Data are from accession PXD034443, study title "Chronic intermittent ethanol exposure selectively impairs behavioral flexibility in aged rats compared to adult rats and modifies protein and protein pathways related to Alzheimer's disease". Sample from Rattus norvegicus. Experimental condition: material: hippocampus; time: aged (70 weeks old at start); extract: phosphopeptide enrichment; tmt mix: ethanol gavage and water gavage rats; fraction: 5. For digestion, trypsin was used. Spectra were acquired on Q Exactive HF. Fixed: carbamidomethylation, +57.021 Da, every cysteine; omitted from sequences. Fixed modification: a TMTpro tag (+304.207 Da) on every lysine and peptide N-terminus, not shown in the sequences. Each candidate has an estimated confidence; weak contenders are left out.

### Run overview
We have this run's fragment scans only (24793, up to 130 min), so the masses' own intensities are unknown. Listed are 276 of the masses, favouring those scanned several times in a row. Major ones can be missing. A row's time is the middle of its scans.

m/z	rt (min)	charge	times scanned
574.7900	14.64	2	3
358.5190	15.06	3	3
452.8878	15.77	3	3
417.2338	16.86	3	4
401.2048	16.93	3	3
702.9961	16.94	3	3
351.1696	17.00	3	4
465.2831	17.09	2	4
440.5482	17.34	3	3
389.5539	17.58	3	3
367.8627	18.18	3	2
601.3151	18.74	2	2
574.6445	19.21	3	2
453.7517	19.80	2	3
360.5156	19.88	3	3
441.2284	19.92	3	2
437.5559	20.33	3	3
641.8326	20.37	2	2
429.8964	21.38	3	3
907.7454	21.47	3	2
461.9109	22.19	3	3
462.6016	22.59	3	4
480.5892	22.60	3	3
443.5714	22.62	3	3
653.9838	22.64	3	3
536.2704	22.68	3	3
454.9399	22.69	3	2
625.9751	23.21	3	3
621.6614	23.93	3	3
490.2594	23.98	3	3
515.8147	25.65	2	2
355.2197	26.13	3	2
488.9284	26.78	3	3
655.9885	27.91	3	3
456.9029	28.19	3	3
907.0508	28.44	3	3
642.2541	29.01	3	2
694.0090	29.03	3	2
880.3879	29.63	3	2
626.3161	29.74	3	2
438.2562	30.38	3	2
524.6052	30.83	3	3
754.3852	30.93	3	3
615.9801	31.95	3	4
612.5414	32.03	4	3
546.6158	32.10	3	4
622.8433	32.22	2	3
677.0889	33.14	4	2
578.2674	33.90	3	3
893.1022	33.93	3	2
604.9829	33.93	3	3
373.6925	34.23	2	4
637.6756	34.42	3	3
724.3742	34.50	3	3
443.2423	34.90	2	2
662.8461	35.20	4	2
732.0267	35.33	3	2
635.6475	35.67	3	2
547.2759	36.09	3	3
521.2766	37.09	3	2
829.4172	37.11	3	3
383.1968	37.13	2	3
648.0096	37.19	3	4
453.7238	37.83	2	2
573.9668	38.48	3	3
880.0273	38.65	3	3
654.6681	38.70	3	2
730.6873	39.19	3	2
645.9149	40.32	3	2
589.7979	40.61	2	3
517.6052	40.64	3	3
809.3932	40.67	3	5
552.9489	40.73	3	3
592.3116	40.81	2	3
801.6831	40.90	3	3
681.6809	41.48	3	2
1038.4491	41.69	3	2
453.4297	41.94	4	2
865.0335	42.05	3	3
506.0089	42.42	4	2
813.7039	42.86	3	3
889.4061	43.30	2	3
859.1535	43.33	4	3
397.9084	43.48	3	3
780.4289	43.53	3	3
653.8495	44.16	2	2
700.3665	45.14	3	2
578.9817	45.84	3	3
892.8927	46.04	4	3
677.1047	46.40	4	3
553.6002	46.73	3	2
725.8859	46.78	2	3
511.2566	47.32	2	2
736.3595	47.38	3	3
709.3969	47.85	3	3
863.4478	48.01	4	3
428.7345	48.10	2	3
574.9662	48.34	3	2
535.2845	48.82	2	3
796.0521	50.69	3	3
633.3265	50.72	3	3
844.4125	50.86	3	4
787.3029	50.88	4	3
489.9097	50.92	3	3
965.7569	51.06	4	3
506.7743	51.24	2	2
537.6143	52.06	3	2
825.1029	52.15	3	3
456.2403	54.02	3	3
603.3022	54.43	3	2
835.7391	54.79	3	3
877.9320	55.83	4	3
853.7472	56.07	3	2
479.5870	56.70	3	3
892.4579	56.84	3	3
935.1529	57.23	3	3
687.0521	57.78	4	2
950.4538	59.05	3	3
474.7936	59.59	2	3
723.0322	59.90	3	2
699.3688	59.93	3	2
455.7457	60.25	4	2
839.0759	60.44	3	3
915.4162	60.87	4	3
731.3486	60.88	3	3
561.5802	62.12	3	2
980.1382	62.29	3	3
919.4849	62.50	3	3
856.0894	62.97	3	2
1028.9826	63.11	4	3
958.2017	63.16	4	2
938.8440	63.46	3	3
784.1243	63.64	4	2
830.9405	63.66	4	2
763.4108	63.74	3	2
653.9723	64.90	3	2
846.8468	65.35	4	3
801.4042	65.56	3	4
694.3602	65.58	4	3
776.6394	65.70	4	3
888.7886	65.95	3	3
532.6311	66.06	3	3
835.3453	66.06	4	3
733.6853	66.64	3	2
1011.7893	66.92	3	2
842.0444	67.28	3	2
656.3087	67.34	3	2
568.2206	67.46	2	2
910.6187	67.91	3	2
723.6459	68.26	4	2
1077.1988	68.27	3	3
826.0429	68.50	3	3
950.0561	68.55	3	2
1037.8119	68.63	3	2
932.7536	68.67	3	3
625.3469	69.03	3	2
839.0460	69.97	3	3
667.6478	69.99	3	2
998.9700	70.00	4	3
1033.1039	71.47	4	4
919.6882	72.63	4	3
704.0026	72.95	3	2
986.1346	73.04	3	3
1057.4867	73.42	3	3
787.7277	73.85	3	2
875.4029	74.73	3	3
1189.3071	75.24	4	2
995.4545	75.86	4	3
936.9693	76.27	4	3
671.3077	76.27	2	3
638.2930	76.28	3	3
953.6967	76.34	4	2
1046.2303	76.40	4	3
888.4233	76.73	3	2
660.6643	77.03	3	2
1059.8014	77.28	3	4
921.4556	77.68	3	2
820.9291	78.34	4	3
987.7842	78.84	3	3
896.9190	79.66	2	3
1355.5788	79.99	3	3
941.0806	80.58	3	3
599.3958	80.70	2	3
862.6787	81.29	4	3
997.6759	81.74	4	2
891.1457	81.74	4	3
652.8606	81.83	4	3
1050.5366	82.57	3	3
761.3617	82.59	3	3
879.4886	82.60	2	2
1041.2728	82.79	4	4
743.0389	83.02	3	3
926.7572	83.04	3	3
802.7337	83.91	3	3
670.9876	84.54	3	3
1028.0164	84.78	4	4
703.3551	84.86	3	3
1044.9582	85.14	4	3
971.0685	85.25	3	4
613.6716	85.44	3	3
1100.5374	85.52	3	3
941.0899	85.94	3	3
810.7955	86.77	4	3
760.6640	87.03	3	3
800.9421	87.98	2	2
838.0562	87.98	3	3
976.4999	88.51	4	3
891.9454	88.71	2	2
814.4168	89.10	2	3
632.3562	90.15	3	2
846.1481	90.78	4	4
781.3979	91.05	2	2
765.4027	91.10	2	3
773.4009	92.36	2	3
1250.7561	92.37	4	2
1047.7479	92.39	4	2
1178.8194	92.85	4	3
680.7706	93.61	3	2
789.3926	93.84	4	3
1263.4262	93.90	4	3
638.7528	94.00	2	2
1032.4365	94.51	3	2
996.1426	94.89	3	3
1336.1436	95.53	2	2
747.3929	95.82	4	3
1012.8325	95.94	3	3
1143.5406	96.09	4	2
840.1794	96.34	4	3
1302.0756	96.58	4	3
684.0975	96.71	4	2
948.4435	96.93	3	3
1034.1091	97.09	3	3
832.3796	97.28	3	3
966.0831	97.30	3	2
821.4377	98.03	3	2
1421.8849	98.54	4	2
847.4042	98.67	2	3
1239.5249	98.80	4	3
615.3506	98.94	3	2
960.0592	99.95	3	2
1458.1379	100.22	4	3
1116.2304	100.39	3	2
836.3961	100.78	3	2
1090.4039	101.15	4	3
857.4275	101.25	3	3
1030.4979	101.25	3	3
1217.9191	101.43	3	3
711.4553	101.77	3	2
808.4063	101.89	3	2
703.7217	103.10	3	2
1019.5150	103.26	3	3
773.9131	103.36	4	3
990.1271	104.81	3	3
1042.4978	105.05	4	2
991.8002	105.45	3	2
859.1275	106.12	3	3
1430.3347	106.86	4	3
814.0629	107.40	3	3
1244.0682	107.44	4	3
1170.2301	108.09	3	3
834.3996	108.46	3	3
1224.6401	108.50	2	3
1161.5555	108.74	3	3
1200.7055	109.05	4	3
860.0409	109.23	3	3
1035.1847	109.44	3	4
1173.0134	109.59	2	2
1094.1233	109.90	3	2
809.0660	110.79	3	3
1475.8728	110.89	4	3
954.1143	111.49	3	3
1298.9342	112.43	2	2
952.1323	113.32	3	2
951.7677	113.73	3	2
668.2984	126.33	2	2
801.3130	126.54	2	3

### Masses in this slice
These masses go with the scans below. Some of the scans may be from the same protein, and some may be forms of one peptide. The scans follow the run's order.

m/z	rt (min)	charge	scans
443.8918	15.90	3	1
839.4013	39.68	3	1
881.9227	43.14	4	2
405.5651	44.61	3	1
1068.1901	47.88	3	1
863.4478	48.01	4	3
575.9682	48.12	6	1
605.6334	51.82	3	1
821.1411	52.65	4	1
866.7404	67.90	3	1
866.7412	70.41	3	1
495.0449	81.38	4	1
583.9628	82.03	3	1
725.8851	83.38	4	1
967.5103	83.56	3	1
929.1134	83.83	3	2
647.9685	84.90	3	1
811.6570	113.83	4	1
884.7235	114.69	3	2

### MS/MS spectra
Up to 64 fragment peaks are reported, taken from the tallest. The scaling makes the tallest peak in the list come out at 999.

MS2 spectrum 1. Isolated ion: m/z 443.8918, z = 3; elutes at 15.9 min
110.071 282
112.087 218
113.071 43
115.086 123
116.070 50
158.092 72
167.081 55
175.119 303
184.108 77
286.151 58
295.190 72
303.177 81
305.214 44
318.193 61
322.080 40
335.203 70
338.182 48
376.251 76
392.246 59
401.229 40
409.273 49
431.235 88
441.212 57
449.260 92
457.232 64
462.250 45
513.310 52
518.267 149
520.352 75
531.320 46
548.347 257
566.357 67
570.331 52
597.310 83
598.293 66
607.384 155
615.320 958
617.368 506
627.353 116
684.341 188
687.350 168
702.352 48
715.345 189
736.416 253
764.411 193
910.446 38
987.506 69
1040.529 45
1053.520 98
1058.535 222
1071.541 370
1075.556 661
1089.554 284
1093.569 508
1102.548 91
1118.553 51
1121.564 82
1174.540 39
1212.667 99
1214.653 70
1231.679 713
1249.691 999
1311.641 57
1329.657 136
Peptide: SRS(ph)PSQQR (confidence 0.99)
Assignments:
- 112.087: imm. R-NH3
- 158.092: y1-NH3
- 175.119: y1
- 286.151: y2-NH3
- 303.177: y2
- 305.214: whole tag
- 392.246: b1
- 401.229: b5-H3PO4²⁺
- 431.235: y3
- 441.212: b5-H2O²⁺
- 518.267: y4
- 520.352: a2
- 531.320: b2-NH3
- 548.347: b2
- 597.310: y5-H2O
- 598.293: y5-NH3
- 615.320: y5
- 617.368: b3-H3PO4
- 684.341: y6-H3PO4
- 687.350: a3
- 715.345: b3
- 1329.657: precursor

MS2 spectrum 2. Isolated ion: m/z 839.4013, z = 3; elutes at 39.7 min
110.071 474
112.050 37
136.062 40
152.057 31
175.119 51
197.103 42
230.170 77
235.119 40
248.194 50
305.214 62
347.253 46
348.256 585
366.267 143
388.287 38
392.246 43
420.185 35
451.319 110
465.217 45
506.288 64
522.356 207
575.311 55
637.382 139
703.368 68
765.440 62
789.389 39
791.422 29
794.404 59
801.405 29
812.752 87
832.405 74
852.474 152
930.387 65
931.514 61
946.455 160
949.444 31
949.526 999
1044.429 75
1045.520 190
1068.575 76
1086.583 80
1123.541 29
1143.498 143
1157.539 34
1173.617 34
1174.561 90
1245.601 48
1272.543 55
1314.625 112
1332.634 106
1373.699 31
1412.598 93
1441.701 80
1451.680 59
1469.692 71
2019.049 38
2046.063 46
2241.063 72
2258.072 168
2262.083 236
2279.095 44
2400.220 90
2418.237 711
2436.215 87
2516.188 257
Peptide: SNS(ph)QENVEASHPSQDAK (confidence 0.99)
Assignments:
- 110.071: imm. H
- 235.119: int. HP
- 305.214: whole tag
- 392.246: b1
- 451.319: y1
- 506.288: b2
- 522.356: y2
- 575.311: b3-H3PO4
- 637.382: y3
- 703.368: b4-H3PO4
- 765.440: y4
- 832.405: b5-H3PO4
- 852.474: y5
- 930.387: b5
- 931.514: y6-H2O
- 946.455: b6-H3PO4
- 949.526: y6
- 1044.429: b6
- 1045.520: b7-H3PO4
- 1068.575: y7-H2O
- 1086.583: y7
- 1143.498: b7
- 1173.617: y8
- 1174.561: b8-H3PO4
- 1245.601: b9-H3PO4
- 1272.543: b8
- 1332.634: b10-H3PO4
- 1373.699: y10
- 1412.598: b10-H2O
- 1469.692: b11-H3PO4
- 2516.188: precursor

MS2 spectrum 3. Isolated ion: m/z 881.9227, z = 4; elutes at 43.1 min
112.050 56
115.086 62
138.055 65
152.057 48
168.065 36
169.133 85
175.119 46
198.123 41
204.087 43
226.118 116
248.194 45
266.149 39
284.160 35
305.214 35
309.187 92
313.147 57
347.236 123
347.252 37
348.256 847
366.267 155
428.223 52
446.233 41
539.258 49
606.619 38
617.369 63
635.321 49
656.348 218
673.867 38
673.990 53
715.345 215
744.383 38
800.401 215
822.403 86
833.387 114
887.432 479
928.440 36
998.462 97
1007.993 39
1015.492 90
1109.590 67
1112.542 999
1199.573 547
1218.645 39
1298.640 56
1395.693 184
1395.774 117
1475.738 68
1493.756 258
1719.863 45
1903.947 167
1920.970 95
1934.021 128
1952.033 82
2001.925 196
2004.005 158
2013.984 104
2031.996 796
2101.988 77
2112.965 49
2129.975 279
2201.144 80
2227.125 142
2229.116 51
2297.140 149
Peptide: SRS(ph)PSQQRLS(ph)PQGQQPVSPQSGSPQQQR (confidence 0.45); else S(ph)RSPSQQRLS(ph)PQGQQPVSPQSGSPQQQR (confidence 0.25); else SRS(ph)PS(ph)QQRLSPQGQQPVSPQSGSPQQQR (confidence 0.10); else S(ph)RSPS(ph)QQRLSPQGQQPVSPQSGSPQQQR (confidence 0.05)
These differ only in where the modification sits.
Assignments (top candidate):
- 175.119: y1
- 198.123: int. PQ-CO
- 226.118: int. PQ
- 266.149: int. PVS-H2O
- 284.160: int. PVS
- 305.214: whole tag
- 309.187: b3-H3PO4²⁺
- 313.147: int. PSQ
- 539.258: int. PQGQQ
- 617.369: b3-H3PO4
- 656.348: y5
- 715.345: b3
- 800.401: y7
- 887.432: y8
- 998.462: y9-NH3
- 1015.492: y9
- 1112.542: y10
- 1199.573: y11
- 1298.640: y12
- 1395.693: y13
- 1493.756: b10-H3PO4
- 1903.947: b14-H3PO4
- 2001.925: b14
- 2031.996: b15-H3PO4
- 2101.988: a15
- 2112.965: b15-NH3
- 2129.975: b15

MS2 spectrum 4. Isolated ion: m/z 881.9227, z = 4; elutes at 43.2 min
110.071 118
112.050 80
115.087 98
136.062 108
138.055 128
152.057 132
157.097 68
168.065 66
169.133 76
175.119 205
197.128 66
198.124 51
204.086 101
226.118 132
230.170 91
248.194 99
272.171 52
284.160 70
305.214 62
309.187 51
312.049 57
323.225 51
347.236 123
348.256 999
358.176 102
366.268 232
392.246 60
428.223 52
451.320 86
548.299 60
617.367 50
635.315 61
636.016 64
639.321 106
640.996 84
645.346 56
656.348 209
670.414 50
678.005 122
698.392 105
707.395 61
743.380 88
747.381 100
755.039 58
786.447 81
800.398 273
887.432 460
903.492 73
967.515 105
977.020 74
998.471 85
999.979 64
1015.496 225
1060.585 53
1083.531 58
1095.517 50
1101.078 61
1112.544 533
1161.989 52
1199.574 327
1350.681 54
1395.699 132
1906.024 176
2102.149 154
Peptide: SRS(ph)PSQQRLS(ph)PQGQQPVSPQSGSPQQQR (confidence 0.65); else SRS(ph)PS(ph)QQRLSPQGQQPVSPQSGSPQQQR (confidence 0.20)
These differ only in where the modification sits.
Assignments (top candidate):
- 175.119: y1
- 284.160: int. PVS
- 305.214: whole tag
- 309.187: b3-H3PO4²⁺
- 358.176: b3²⁺
- 392.246: b1
- 617.367: b3-H3PO4
- 639.321: y5-NH3
- 656.348: y5
- 743.380: y6
- 747.381: b10-H3PO4²⁺
- 800.398: y7
- 887.432: y8
- 998.471: y9-NH3
- 1015.496: y9
- 1095.517: y10-NH3
- 1112.544: y10
- 1199.574: y11
- 1395.699: y13

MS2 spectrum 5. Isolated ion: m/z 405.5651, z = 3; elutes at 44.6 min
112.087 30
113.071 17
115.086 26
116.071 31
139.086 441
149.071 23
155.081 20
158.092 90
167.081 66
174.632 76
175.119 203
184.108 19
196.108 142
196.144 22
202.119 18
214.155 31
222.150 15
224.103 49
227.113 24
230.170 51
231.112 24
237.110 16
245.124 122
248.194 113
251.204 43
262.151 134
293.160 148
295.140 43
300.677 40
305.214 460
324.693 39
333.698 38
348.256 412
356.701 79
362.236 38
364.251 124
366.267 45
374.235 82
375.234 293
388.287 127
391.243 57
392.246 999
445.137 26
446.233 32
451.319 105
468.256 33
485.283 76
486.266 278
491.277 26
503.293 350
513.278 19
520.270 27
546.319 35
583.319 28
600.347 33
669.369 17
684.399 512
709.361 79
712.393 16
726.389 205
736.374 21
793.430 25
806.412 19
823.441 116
Peptide: SPGS(-h2o)PQLSR (confidence 0.90)
Assignments:
- 112.087: imm. R-NH3
- 139.086: int. S(-h2o)P-CO
- 149.071: int. S(-h2o)P-H2O
- 155.081: int. PG
- 158.092: y1-NH3
- 167.081: int. S(-h2o)P
- 175.119: y1
- 224.103: int. PGS(-h2o)
- 245.124: y2-NH3
- 262.151: y2
- 295.140: int. S(-h2o)PQ
- 300.677: y5²⁺
- 305.214: whole tag
- 364.251: a1
- 375.234: y3
- 392.246: b1
- 485.283: y4-H2O
- 486.266: y4-NH3
- 503.293: y4
- 546.319: b3
- 583.319: y5-NH3
- 600.347: y5
- 669.369: y6
- 684.399: a5
- 709.361: y7-NH3
- 712.393: b5
- 726.389: y7
- 806.412: y8-NH3
- 823.441: y8

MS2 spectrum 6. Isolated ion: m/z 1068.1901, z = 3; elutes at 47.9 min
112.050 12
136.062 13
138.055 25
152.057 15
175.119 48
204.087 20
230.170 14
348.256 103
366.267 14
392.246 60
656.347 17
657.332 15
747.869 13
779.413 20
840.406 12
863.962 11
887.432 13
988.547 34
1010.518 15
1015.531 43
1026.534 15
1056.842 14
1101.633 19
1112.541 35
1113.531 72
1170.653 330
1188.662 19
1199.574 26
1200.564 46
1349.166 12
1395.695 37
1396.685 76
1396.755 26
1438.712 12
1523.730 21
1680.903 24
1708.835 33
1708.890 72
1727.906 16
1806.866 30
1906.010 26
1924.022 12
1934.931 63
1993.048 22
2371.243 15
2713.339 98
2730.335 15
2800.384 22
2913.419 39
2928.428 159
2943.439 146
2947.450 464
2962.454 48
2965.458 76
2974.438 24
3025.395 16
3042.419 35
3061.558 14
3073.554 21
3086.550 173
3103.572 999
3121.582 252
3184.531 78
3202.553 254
Peptide: SPSQQRLS(ph)PQ(deam)GQQPVSPQSGSPQQQR (confidence 0.90)
Assignments:
- 175.119: y1
- 392.246: b1
- 656.347: y5
- 747.869: b10²⁺
- 840.406: b12²⁺
- 887.432: y8
- 988.547: b6
- 1101.633: b7
- 1112.541: y10
- 1170.653: b8-H3PO4
- 1199.574: y11
- 1395.695: y13
- 1396.755: b10-H3PO4
- 1708.835: y16
- 1906.010: b15-H3PO4
- 1934.931: y18
- 1993.048: b16-H3PO4
- 2713.339: y25-H3PO4
- 3202.553: precursor

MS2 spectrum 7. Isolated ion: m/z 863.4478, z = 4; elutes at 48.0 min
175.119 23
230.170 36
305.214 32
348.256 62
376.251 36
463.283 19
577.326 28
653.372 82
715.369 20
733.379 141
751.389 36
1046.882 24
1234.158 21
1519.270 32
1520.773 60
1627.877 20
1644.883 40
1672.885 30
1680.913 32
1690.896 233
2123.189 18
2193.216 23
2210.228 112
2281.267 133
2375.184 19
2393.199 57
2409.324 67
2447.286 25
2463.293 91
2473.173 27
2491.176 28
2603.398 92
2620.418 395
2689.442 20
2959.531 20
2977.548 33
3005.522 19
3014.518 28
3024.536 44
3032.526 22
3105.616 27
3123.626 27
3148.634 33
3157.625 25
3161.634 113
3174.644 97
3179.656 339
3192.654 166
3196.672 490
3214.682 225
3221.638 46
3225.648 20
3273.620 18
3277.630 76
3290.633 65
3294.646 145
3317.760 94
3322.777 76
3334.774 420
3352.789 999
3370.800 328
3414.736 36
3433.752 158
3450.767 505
Peptide: ASGGSS(ph)PNQASKPTASLSSHTRPPVQGR (confidence 0.75); else ASGGS(ph)SPNQASKPTASLSSHTRPPVQGR (confidence 0.15)
These differ only in where the modification sits.
Assignments (top candidate):
- 175.119: y1
- 305.214: whole tag
- 348.256: a1
- 376.251: b1
- 463.283: b2
- 577.326: b4
- 653.372: y6
- 733.379: b6-H3PO4
- 1672.885: y16-H2O
- 1690.896: y16
- 2123.189: y17
- 2193.216: y18-NH3
- 2210.228: y18
- 2281.267: y19
- 2409.324: y20
- 2603.398: y22-NH3
- 2620.418: y22
- 2689.442: y23-H3PO4
- 2977.548: y27-H3PO4
- 3450.767: precursor

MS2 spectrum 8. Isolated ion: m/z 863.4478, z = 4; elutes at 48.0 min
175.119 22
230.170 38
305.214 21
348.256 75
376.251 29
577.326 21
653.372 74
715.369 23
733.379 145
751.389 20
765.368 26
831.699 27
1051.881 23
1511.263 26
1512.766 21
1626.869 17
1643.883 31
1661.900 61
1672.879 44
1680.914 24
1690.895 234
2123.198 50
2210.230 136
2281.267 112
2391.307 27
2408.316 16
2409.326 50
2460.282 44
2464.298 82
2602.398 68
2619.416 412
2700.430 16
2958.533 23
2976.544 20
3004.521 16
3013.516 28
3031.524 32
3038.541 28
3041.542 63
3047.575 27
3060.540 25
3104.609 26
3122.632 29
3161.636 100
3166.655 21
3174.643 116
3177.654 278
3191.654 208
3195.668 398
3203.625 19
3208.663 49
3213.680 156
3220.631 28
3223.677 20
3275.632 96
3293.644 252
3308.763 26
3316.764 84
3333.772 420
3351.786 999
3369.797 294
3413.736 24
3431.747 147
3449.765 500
Peptide: ASGGSS(ph)PNQASKPTASLSSHTRPPVQGR (confidence 0.60); else ASGGS(ph)SPNQASKPTASLSSHTRPPVQGR (confidence 0.25)
These differ only in where the modification sits.
Assignments (top candidate):
- 175.119: y1
- 305.214: whole tag
- 348.256: a1
- 376.251: b1
- 577.326: b4
- 653.372: y6
- 733.379: b6-H3PO4
- 1672.879: y16-H2O
- 1690.895: y16
- 2123.198: y17
- 2210.230: y18
- 2281.267: y19
- 2391.307: y20-H2O
- 2409.326: y20
- 2602.398: y22-H2O
- 2700.430: b22-H3PO4

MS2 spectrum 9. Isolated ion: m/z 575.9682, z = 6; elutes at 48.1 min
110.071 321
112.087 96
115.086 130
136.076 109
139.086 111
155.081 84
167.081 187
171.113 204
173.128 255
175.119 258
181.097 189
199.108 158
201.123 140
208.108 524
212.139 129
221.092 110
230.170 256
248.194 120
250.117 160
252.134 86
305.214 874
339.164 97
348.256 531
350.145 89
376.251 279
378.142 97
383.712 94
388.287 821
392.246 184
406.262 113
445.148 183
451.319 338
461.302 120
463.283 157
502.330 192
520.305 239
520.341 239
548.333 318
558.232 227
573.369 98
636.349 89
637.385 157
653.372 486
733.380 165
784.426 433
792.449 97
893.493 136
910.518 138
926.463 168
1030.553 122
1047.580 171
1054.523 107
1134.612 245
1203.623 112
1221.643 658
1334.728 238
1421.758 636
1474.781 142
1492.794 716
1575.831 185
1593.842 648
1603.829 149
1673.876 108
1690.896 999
Peptide: ASGGSS(ph)PNQASKPTASLSSHTRPPVQGR (confidence 0.65); else ASGGS(ph)SPNQASKPTASLSSHTRPPVQGR (confidence 0.30)
These differ only in where the modification sits.
Assignments (top candidate):
- 110.071: imm. H
- 112.087: imm. R-NH3
- 171.113: int. PT-CO
- 173.128: int. SL-CO
- 175.119: y1
- 181.097: int. PT-H2O
- 199.108: int. PT
- 201.123: int. SL
- 305.214: whole tag
- 348.256: a1
- 376.251: b1
- 463.283: b2
- 502.330: int. SK-H2O
- 520.305: b3
- 520.341: int. SK
- 636.349: y6-NH3
- 653.372: y6
- 733.380: b6-H3PO4
- 792.449: y7-NH3
- 893.493: y8-NH3
- 910.518: y8
- 1030.553: y9-NH3
- 1047.580: y9
- 1134.612: y10
- 1203.623: y11-H2O
- 1221.643: y11
- 1334.728: y12
- 1421.758: y13
- 1474.781: y14-H2O
- 1492.794: y14
- 1575.831: y15-H2O
- 1593.842: y15
- 1673.876: y16-NH3
- 1690.896: y16

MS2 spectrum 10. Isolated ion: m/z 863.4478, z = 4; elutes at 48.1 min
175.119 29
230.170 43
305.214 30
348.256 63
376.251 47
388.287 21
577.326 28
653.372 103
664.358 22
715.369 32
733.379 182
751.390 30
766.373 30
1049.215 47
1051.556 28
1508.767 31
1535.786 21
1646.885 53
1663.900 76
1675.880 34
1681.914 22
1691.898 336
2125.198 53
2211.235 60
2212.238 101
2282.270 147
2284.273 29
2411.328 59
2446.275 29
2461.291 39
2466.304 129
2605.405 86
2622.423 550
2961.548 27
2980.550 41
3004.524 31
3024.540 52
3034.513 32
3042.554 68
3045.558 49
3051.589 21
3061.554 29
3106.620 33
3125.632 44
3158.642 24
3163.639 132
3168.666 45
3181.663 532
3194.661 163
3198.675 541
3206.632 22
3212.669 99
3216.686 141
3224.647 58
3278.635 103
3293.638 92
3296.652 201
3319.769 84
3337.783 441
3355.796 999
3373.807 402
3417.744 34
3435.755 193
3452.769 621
Peptide: ASGGSSPNQASKPTASLS(ph)SHTRPPVQGR (confidence 0.10); else ASGGSSPNQASKPTAS(ph)LSSHTRPPVQGR (confidence 0.10); else ASGGSSPNQASKPTASLSS(ph)HTRPPVQGR (confidence 0.10); else ASGGSSPNQASKPTASLSSHT(ph)RPPVQGR (confidence 0.10)
These differ only in where the modification sits.
Assignments (top candidate):
- 175.119: y1
- 305.214: whole tag
- 348.256: a1
- 376.251: b1
- 577.326: b4
- 653.372: y6
- 664.358: b5
- 733.379: b6-H2O
- 751.390: b6
- 1663.900: b12-NH3

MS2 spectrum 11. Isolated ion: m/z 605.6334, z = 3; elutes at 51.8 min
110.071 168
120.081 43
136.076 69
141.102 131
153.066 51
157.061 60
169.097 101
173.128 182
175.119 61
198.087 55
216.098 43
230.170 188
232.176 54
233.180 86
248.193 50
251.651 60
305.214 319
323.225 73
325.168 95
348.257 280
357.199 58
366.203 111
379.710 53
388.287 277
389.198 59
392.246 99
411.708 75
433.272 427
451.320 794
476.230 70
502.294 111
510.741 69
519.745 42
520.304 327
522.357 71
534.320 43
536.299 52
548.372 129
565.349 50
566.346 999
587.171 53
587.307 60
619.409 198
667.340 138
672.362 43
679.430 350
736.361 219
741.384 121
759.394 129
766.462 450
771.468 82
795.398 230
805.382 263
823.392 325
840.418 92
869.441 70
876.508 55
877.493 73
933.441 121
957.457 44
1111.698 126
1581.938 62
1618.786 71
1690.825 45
Peptide: QSM(ox)S(ph)SQSLDK (confidence 0.75); else QSM(ox)SS(ph)QSLDK (confidence 0.20)
These differ only in where the modification sits.
Assignments (top candidate):
- 198.087: int. SQ-H2O
- 216.098: int. SQ
- 305.214: whole tag
- 433.272: b1
- 451.320: y1
- 502.294: b2-H2O
- 520.304: b2
- 566.346: y2
- 667.340: b3
- 679.430: y3
- 736.361: b4-H3PO4
- 766.462: y4
- 823.392: b5-H3PO4
- 876.508: y5-H2O
- 877.493: y5-NH3

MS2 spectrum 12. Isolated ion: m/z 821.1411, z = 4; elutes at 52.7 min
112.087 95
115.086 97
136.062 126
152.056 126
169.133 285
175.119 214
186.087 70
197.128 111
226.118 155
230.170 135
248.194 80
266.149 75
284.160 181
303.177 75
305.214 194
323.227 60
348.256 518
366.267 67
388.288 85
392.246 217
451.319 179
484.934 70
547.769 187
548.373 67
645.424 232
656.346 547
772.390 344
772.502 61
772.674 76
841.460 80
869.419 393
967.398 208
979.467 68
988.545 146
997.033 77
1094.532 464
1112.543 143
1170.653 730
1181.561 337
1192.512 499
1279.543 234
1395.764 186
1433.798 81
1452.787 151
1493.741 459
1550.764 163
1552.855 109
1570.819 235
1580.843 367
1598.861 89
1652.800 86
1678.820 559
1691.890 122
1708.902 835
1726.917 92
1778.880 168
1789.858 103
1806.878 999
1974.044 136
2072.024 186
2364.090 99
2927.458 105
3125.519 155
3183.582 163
Against scan 6, this peptide measures about 78.99 Da heavier. Shared peaks include that scan's b1, b6, y1 and y5.
Peptide: SPSQQRLS(ph)PQGQQPVSPQSGS(ph)PQQQR (confidence 0.85); else SPS(ph)QQRLSPQGQQPVSPQSGS(ph)PQQQR (confidence 0.05); else SPSQQRLS(ph)PQGQQPVSPQS(ph)GSPQQQR (confidence 0.05)
These differ only in where the modification sits.
Assignments (top candidate):
- 112.087: imm. R-NH3
- 169.133: int. PV-CO
- 175.119: y1
- 186.087: int. QG
- 197.128: int. PV
- 226.118: int. PQ
- 266.149: int. PVS-H2O
- 284.160: int. PVS
- 303.177: y2
- 305.214: whole tag
- 392.246: b1
- 547.769: y10-H3PO4²⁺
- 656.346: y5
- 869.419: y8-H3PO4
- 967.398: y8
- 988.545: b6
- 1094.532: y10-H3PO4
- 1170.653: b8-H3PO4
- 1181.561: y11-H3PO4
- 1192.512: y10
- 1279.543: y11
- 1395.764: b10-H3PO4
- 1452.787: b11-H3PO4
- 1493.741: b10
- 1550.764: b11
- 1580.843: b12-H3PO4
- 1678.820: b12
- 1708.902: b13-H3PO4
- 1778.880: a13
- 1789.858: b13-NH3
- 1806.878: b13
- 2072.024: b16-H2O

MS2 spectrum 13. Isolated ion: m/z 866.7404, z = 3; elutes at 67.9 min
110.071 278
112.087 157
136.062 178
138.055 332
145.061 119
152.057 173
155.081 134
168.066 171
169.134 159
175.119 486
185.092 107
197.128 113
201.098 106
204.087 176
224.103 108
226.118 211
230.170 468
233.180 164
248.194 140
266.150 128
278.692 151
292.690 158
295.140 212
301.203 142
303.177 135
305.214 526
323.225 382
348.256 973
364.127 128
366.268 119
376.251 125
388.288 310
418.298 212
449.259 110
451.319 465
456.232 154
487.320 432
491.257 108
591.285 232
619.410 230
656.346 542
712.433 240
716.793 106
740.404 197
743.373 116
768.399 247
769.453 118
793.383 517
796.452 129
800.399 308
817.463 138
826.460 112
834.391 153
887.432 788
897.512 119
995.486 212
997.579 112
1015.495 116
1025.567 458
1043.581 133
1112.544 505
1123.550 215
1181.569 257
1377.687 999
Against scan 12, the neutral mass is about 683.34 Da lighter. The peaks in common include scan 12's y1, y2 and y5. Shifted by that mass: that scan's b12 to 995.486 (b6 here), b13 to 1123.550 (b7 here).
Peptide: LS(ph)PQGQQPVS(ph)PQSGSPQQQR (confidence 0.99)
Assignments:
- 112.087: imm. R-NH3
- 145.061: int. SG
- 169.134: int. PV-CO
- 175.119: y1
- 185.092: int. SP
- 197.128: int. PV
- 226.118: int. PQ
- 303.177: y2
- 305.214: whole tag
- 364.127: int. PVS(ph)
- 418.298: b1
- 487.320: b2-H3PO4
- 591.285: y11-H3PO4²⁺
- 656.346: y5
- 712.433: b4-H3PO4
- 743.373: y6
- 769.453: b5-H3PO4
- 793.383: b4-NH3
- 800.399: y7
- 887.432: y8
- 897.512: b6-H3PO4
- 995.486: b6
- 1015.495: y9
- 1025.567: b7-H3PO4
- 1112.544: y10
- 1123.550: b7
- 1181.569: y11-H3PO4
- 1377.687: y13-H3PO4

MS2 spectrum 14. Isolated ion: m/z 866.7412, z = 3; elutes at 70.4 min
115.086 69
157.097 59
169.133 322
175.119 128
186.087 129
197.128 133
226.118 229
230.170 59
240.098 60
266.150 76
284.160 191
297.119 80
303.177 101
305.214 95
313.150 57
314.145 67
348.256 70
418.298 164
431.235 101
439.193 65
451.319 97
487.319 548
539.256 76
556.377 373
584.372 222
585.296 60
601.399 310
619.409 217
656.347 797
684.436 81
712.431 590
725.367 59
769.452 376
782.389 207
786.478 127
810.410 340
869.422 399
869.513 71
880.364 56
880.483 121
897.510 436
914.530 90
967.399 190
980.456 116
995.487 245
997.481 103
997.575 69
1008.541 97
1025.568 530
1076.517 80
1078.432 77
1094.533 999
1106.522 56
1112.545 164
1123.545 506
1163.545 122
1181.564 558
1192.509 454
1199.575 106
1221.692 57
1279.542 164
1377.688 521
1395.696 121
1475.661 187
Same precursor as scan 13, but 3 min later. A modification may sit on another residue here, which would move the fragments between the two sites. Recurring here: scan 13's b1, b6, b7, y1, y2 and y5.
Peptide: LS(ph)PQGQQPVSPQSGS(ph)PQQQR (confidence 0.99)
Assignments:
- 169.133: int. PV-CO
- 175.119: y1
- 186.087: int. QG
- 197.128: int. PV
- 226.118: int. PQ
- 266.150: int. PVS-H2O
- 284.160: int. PVS
- 303.177: y2
- 305.214: whole tag
- 313.150: int. SPQ
- 314.145: int. QGQ
- 418.298: b1
- 431.235: y3
- 487.319: b2-H3PO4
- 539.256: int. PQGQQ
- 584.372: b3-H3PO4
- 585.296: b2
- 656.347: y5
- 712.431: b4-H3PO4
- 725.367: y6-H3PO4
- 769.452: b5-H3PO4
- 782.389: y7-H3PO4
- 810.410: b4
- 869.422: y8-H3PO4
- 880.364: y7
- 897.510: b6-H3PO4
- 967.399: y8
- 995.487: b6
- 997.481: y9-H3PO4
- 1025.568: b7-H3PO4
- 1078.432: y9-NH3
- 1094.533: y10-H3PO4
- 1106.522: b7-NH3
- 1123.545: b7
- 1181.564: y11-H3PO4
- 1192.509: y10
- 1221.692: b9-H3PO4
- 1279.542: y11
- 1377.688: y13-H3PO4
- 1475.661: y13

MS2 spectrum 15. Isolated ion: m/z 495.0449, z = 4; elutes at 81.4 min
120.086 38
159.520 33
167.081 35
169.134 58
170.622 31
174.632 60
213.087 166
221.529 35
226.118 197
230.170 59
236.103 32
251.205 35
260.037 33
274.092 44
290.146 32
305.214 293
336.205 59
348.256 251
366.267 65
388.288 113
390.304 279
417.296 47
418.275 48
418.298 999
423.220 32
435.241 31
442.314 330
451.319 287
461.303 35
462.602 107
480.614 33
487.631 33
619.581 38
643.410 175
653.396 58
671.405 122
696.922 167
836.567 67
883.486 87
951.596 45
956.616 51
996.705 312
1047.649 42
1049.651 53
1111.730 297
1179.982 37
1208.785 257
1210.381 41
Peptide: IPSS(ph)PDLKK (confidence 0.80); else IPS(ph)SPDLKK (confidence 0.20)
These differ only in where the modification sits.
Assignments (top candidate):
- 213.087: int. PD
- 305.214: whole tag
- 390.304: a1
- 418.298: b1
- 442.314: y2²⁺
- 451.319: y1
- 671.405: b4-H3PO4
- 883.486: b6-H3PO4
- 996.705: y3
- 1111.730: y4
- 1208.785: y5

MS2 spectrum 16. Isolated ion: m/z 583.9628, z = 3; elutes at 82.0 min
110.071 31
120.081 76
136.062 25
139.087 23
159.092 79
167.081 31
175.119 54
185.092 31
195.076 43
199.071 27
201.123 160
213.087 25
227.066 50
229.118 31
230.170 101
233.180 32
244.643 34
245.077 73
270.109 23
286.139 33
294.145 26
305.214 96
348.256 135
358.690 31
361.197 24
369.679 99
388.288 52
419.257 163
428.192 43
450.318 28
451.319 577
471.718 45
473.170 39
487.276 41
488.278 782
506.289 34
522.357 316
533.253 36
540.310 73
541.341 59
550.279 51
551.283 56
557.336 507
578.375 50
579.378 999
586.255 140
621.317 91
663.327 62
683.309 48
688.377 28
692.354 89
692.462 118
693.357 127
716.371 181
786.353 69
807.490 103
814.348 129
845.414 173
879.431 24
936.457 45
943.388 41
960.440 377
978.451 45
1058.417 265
Peptide: NS(ph)PMEDLGAK (confidence 0.99)
Assignments:
- 201.123: int. DL-CO
- 227.066: int. ED-H2O
- 229.118: int. DL
- 245.077: int. ED
- 286.139: int. DLG
- 305.214: whole tag
- 419.257: b1
- 451.319: y1
- 473.170: int. PMED
- 488.278: b2-H3PO4
- 522.357: y2
- 579.378: y3
- 586.255: b2
- 683.309: b3
- 692.462: y4
- 716.371: b4-H3PO4
- 786.353: a4
- 807.490: y5
- 814.348: b4
- 845.414: b5-H3PO4
- 943.388: b5
- 960.440: b6-H3PO4
- 1058.417: b6

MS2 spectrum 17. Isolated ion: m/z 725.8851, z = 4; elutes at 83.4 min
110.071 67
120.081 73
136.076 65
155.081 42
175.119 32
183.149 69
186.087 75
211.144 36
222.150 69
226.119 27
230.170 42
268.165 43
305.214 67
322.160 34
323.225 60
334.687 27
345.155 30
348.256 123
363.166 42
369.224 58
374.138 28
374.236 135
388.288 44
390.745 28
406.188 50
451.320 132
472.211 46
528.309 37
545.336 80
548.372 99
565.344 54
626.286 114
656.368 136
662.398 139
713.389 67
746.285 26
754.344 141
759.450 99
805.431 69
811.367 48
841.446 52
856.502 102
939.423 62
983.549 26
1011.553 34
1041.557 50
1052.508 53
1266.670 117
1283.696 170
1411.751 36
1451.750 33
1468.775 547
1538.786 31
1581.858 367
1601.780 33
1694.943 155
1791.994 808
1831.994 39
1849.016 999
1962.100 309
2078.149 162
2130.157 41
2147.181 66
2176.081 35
Peptide: S(ph)PGQGQLGPLLGQPQPRPPPQGGPR (confidence 0.99)
Assignments:
- 155.081: int. PG
- 175.119: y1
- 183.149: int. PL-CO
- 186.087: int. GQ
- 211.144: int. PL
- 226.119: int. QP
- 268.165: int. LGP
- 305.214: whole tag
- 472.211: b1
- 528.309: b3-H3PO4
- 626.286: b3
- 656.368: b4-H3PO4
- 713.389: b5-H3PO4
- 754.344: b4
- 805.431: y8
- 811.367: b5
- 841.446: b6-H3PO4
- 939.423: b6
- 1011.553: b8-H3PO4
- 1041.557: y10-NH3
- 1052.508: b7
- 1266.670: y12-NH3
- 1283.696: y12
- 1411.751: y13
- 1451.750: y14-NH3
- 1468.775: y14
- 1581.858: y15
- 1694.943: y16
- 1791.994: y17
- 1831.994: y18-NH3
- 1849.016: y18
- 1962.100: y19
- 2130.157: y21-NH3
- 2147.181: y21

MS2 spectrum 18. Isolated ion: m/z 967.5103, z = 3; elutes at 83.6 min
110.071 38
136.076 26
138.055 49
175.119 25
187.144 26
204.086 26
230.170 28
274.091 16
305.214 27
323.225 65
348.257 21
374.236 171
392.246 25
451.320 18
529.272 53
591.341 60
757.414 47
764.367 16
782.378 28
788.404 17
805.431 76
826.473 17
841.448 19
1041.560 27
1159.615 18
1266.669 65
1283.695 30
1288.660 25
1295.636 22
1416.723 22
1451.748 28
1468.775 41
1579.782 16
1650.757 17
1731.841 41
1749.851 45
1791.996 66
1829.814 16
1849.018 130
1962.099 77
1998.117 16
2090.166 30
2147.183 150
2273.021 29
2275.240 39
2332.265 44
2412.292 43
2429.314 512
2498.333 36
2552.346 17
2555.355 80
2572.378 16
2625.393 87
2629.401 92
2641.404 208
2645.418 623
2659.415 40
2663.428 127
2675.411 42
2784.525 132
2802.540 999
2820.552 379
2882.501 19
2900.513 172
Same neutral mass as scan 17, at another charge and at about the same time. The peaks in common include that scan's y1, y8, y12, y14, y17, y18, y19 and y21.
Peptide: S(ph)PGQGQLGPLLGQPQPRPPPQGGPR (confidence 0.99)
Assignments:
- 175.119: y1
- 305.214: whole tag
- 788.404: y8-NH3
- 805.431: y8
- 841.448: b6-H3PO4
- 1041.560: y10-NH3
- 1266.669: y12-NH3
- 1283.695: y12
- 1451.748: y14-NH3
- 1468.775: y14
- 1791.996: y17
- 1849.018: y18
- 1962.099: y19
- 1998.117: b17-H3PO4
- 2090.166: y20
- 2147.183: y21
- 2275.240: y22
- 2332.265: y23
- 2412.292: y24-NH3
- 2429.314: y24
- 2900.513: precursor

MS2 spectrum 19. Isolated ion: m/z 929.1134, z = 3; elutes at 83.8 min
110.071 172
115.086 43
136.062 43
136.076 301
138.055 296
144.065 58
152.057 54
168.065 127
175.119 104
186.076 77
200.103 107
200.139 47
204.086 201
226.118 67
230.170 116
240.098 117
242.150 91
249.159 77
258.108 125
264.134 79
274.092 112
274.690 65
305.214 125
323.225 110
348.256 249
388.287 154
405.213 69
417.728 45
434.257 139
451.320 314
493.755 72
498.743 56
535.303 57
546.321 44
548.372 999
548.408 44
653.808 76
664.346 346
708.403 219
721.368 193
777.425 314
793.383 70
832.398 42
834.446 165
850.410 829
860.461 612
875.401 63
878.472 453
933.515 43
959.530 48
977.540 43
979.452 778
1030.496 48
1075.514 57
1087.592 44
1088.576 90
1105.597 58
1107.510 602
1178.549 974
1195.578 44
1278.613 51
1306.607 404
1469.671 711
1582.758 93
Peptide: ETEGEEQAQYLQVTS(ph)CPK (confidence 0.99)
Assignments:
- 136.076: imm. Y
- 200.103: int. QA
- 240.098: int. EQ-H2O
- 242.150: int. LQ
- 258.108: int. EQ
- 274.690: y2²⁺
- 305.214: whole tag
- 405.213: int. QYL
- 434.257: b1
- 451.320: y1
- 535.303: b2
- 548.372: y2
- 664.346: b3
- 708.403: y3
- 721.368: b4
- 777.425: y4-H3PO4
- 832.398: b5-H2O
- 850.410: b5
- 875.401: y4
- 878.472: y5-H3PO4
- 977.540: y6-H3PO4
- 979.452: b6
- 1075.514: y6
- 1105.597: y7-H3PO4
- 1107.510: b7
- 1178.549: b8
- 1278.613: a9
- 1306.607: b9
- 1469.671: b10
- 1582.758: b11

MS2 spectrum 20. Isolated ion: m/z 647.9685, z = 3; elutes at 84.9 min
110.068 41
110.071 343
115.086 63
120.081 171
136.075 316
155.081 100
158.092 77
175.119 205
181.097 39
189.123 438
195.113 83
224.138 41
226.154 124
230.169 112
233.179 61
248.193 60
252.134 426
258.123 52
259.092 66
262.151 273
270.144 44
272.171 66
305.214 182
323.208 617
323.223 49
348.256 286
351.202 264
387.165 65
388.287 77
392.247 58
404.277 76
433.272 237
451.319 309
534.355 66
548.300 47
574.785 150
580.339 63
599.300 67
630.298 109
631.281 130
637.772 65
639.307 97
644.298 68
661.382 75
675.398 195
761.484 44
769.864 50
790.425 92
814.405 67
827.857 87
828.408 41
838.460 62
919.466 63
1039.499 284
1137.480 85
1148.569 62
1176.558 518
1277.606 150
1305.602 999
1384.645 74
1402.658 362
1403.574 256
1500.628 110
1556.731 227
Peptide: QFS(ph)TSSDHEPPGVLG (confidence 0.55); else QFSTS(ph)SDHEPPGVLG (confidence 0.20); else QFST(ph)SSDHEPPGVLG (confidence 0.15); else QFSTSS(ph)DHEPPGVLG (confidence 0.10)
These differ only in where the modification sits.
Assignments (top candidate):
- 110.071: imm. H
- 120.081: imm. F
- 155.081: int. PG
- 189.123: y2
- 195.113: int. PP
- 252.134: int. PPG
- 305.214: whole tag
- 351.202: int. PPGV
- 433.272: b1
- 580.339: b2
- 637.772: b8²⁺
- 827.857: b12²⁺
- 828.408: b13-H3PO4²⁺
- 1039.499: b7-H3PO4
- 1137.480: b7
- 1176.558: b8-H3PO4
- 1305.602: b9-H3PO4
- 1402.658: b10-H3PO4
- 1403.574: b9
- 1500.628: b10
- 1556.731: b12-H3PO4

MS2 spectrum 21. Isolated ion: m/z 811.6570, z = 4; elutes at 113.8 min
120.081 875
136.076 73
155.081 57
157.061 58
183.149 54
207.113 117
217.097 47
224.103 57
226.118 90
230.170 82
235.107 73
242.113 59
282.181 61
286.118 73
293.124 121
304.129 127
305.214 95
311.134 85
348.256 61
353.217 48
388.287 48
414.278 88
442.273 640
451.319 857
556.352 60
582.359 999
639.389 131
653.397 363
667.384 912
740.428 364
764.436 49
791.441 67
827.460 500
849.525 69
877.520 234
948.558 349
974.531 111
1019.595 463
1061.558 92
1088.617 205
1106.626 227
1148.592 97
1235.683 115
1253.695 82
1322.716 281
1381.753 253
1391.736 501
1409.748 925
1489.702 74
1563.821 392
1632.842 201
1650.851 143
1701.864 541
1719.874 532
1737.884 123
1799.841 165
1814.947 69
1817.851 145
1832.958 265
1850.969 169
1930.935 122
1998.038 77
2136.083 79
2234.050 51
Peptide: HPQPLAASFSS(ph)PGSSLFSSFSSAMK (confidence 0.70); else HPQPLAASFS(ph)SPGSSLFSSFSSAMK (confidence 0.25)
These differ only in where the modification sits.
Assignments (top candidate):
- 120.081: imm. F
- 155.081: int. PG
- 207.113: int. SF-CO
- 217.097: int. SF-H2O
- 224.103: int. PGS-H2O
- 226.118: int. PQ
- 235.107: int. SF
- 242.113: int. PGS
- 282.181: int. PLA
- 305.214: whole tag
- 353.217: int. PLAA
- 414.278: a1
- 442.273: b1
- 451.319: y1
- 582.359: y2
- 639.389: a3
- 653.397: y3
- 667.384: b3
- 740.428: y4
- 764.436: b4
- 827.460: y5
- 849.525: a5
- 877.520: b5
- 948.558: b6
- 974.531: y6
- 1019.595: b7
- 1061.558: y7
- 1088.617: b8-H2O
- 1106.626: b8
- 1148.592: y8
- 1235.683: b9-H2O
- 1253.695: b9
- 1322.716: b10-H2O
- 1409.748: b11-H3PO4
- 1489.702: b11-H2O
- 1563.821: b13-H3PO4
- 1650.851: b14-H3PO4
- 1737.884: b15-H3PO4
- 1817.851: b15-H2O
- 1850.969: b16-H3PO4
- 1930.935: b16-H2O
- 1998.038: b17-H3PO4

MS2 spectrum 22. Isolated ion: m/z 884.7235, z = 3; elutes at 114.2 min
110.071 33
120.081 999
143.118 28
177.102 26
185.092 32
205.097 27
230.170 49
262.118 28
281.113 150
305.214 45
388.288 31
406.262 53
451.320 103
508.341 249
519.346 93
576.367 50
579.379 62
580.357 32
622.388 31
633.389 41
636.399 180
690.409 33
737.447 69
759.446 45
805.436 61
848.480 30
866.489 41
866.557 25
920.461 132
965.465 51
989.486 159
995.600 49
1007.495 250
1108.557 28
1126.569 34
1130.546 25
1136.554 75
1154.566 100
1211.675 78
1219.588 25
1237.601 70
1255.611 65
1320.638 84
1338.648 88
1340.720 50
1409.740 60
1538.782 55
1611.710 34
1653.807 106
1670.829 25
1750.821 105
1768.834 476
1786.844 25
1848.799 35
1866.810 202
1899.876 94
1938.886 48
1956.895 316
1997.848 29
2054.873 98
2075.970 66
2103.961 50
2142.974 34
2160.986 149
Peptide: KEESEES(ph)EDDMGFGLFD (confidence 0.80); else KEESEES(ph)DEDMGFGLFD (confidence 0.10)
More than one peptide fits the precursor and some of the fragments.
Assignments (top candidate):
- 120.081: imm. F
- 177.102: int. GF-CO
- 205.097: int. GF
- 262.118: int. GFG
- 281.113: y2
- 305.214: whole tag
- 866.557: b2
- 995.600: b3
- 1211.675: b5
- 1340.720: b6
- 1409.740: b7-H3PO4
- 1538.782: b8-H3PO4
- 1653.807: b9-H3PO4
- 1768.834: b10-H3PO4
- 1848.799: b10-H2O
- 1866.810: b10
- 1899.876: b11-H3PO4
- 1956.895: b12-H3PO4
- 1997.848: b11
- 2054.873: b12
- 2103.961: b13-H3PO4
- 2160.986: b14-H3PO4

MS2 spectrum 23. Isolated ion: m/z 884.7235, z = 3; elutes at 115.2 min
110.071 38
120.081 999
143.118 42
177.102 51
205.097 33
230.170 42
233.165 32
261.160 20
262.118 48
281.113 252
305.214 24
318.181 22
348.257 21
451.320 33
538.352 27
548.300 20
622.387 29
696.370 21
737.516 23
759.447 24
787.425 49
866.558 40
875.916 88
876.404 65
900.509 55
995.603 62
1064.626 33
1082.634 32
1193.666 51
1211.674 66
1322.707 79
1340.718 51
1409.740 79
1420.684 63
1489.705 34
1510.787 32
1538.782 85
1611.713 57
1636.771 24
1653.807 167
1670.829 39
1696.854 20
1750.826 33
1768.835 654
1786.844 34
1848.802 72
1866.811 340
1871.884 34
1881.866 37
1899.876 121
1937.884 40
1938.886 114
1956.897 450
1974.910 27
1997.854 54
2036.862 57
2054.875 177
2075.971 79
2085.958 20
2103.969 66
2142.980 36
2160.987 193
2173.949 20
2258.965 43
Peptide: KEESEES(ph)EDDMGFGLFD (confidence 0.85)
Assignments:
- 120.081: imm. F
- 177.102: int. GF-CO
- 205.097: int. GF
- 233.165: int. LF-CO
- 261.160: int. LF
- 262.118: int. GFG
- 281.113: y2
- 305.214: whole tag
- 318.181: int. FGL
- 737.516: b1
- 866.558: b2
- 876.404: b9²⁺
- 995.603: b3
- 1064.626: b4-H2O
- 1082.634: b4
- 1193.666: b5-H2O
- 1211.674: b5
- 1322.707: b6-H2O
- 1340.718: b6
- 1409.740: b7-H3PO4
- 1489.705: b7-H2O
- 1538.782: b8-H3PO4
- 1636.771: b8
- 1653.807: b9-H3PO4
- 1768.835: b10-H3PO4
- 1848.802: b10-H2O
- 1866.811: b10
- 1899.876: b11-H3PO4
- 1956.897: b12-H3PO4
- 1997.854: b11
- 2036.862: b12-H2O
- 2054.875: b12
- 2103.969: b13-H3PO4
- 2160.987: b14-H3PO4
- 2258.965: b14

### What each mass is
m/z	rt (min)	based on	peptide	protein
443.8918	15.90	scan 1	SRS(ph)PSQQR	Syn3
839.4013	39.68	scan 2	SNS(ph)QENVEASHPSQDAK	Apba1
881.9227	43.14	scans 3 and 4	SRS(ph)PSQQRLS(ph)PQGQQPVSPQSGSPQQQR (site uncertain)	Syn3
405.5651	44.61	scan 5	SPGS(-h2o)PQLSR	Syn3
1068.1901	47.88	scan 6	SPSQQRLS(ph)PQ(deam)GQQPVSPQSGSPQQQR	Syn3
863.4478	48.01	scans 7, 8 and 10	ASGGSS(ph)PNQASKPTASLSSHTRPPVQGR (site uncertain)	Syn3
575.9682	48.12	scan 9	ASGGSS(ph)PNQASKPTASLSSHTRPPVQGR (site uncertain)	Syn3
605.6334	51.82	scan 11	QSM(ox)S(ph)SQSLDK (site uncertain)	Apba1
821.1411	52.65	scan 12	SPSQQRLS(ph)PQGQQPVSPQSGS(ph)PQQQR (site uncertain)	Syn3
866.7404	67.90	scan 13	LS(ph)PQGQQPVS(ph)PQSGSPQQQR	Syn3
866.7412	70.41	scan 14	LS(ph)PQGQQPVSPQSGS(ph)PQQQR	Syn3
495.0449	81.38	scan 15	IPSS(ph)PDLKK (site uncertain)	Kcna2
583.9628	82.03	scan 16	NS(ph)PMEDLGAK	Tbc1d9b
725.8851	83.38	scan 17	S(ph)PGQGQLGPLLGQPQPRPPPQGGPR	Syn3
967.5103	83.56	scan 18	S(ph)PGQGQLGPLLGQPQPRPPPQGGPR	Syn3
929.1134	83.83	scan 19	ETEGEEQAQYLQVTS(ph)CPK	Kcna2
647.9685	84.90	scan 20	QFS(ph)TSSDHEPPGVLG (site uncertain)	Tbc1d9b
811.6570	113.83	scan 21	HPQPLAASFSS(ph)PGSSLFSSFSSAMK (site uncertain)	Syn3
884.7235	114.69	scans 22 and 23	KEESEES(ph)EDDMGFGLFD	-

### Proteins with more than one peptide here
- Scans 1, 3, 4, 5, 6, 7, 8, 9, 12, 13, 14, 17, 18 and 21: 8 peptides of Synapsin-3 (Syn3, O70441). These scans cover residues 44-68, 418-442 and 452-516 of its 579 residues. Scan 10 may belong here too.
- Scans 2 and 11: 2 peptides of Amyloid-beta A4 precursor protein-binding family A member 1 (Apba1, O35430). These scans cover residues 280-289 and 568-584 of its 839 residues.
- Scans 15 and 19: 2 peptides of Potassium voltage-gated channel subfamily A member 2 (Kcna2, P63142). These scans cover residues 420-446 of its 499 residues.
- Scans 16 and 20: 2 peptides of TBC1 domain family member 9B (Tbc1d9b, F1LRL4). These scans cover residues 463-472 and 1249-1263 of its 1263 residues.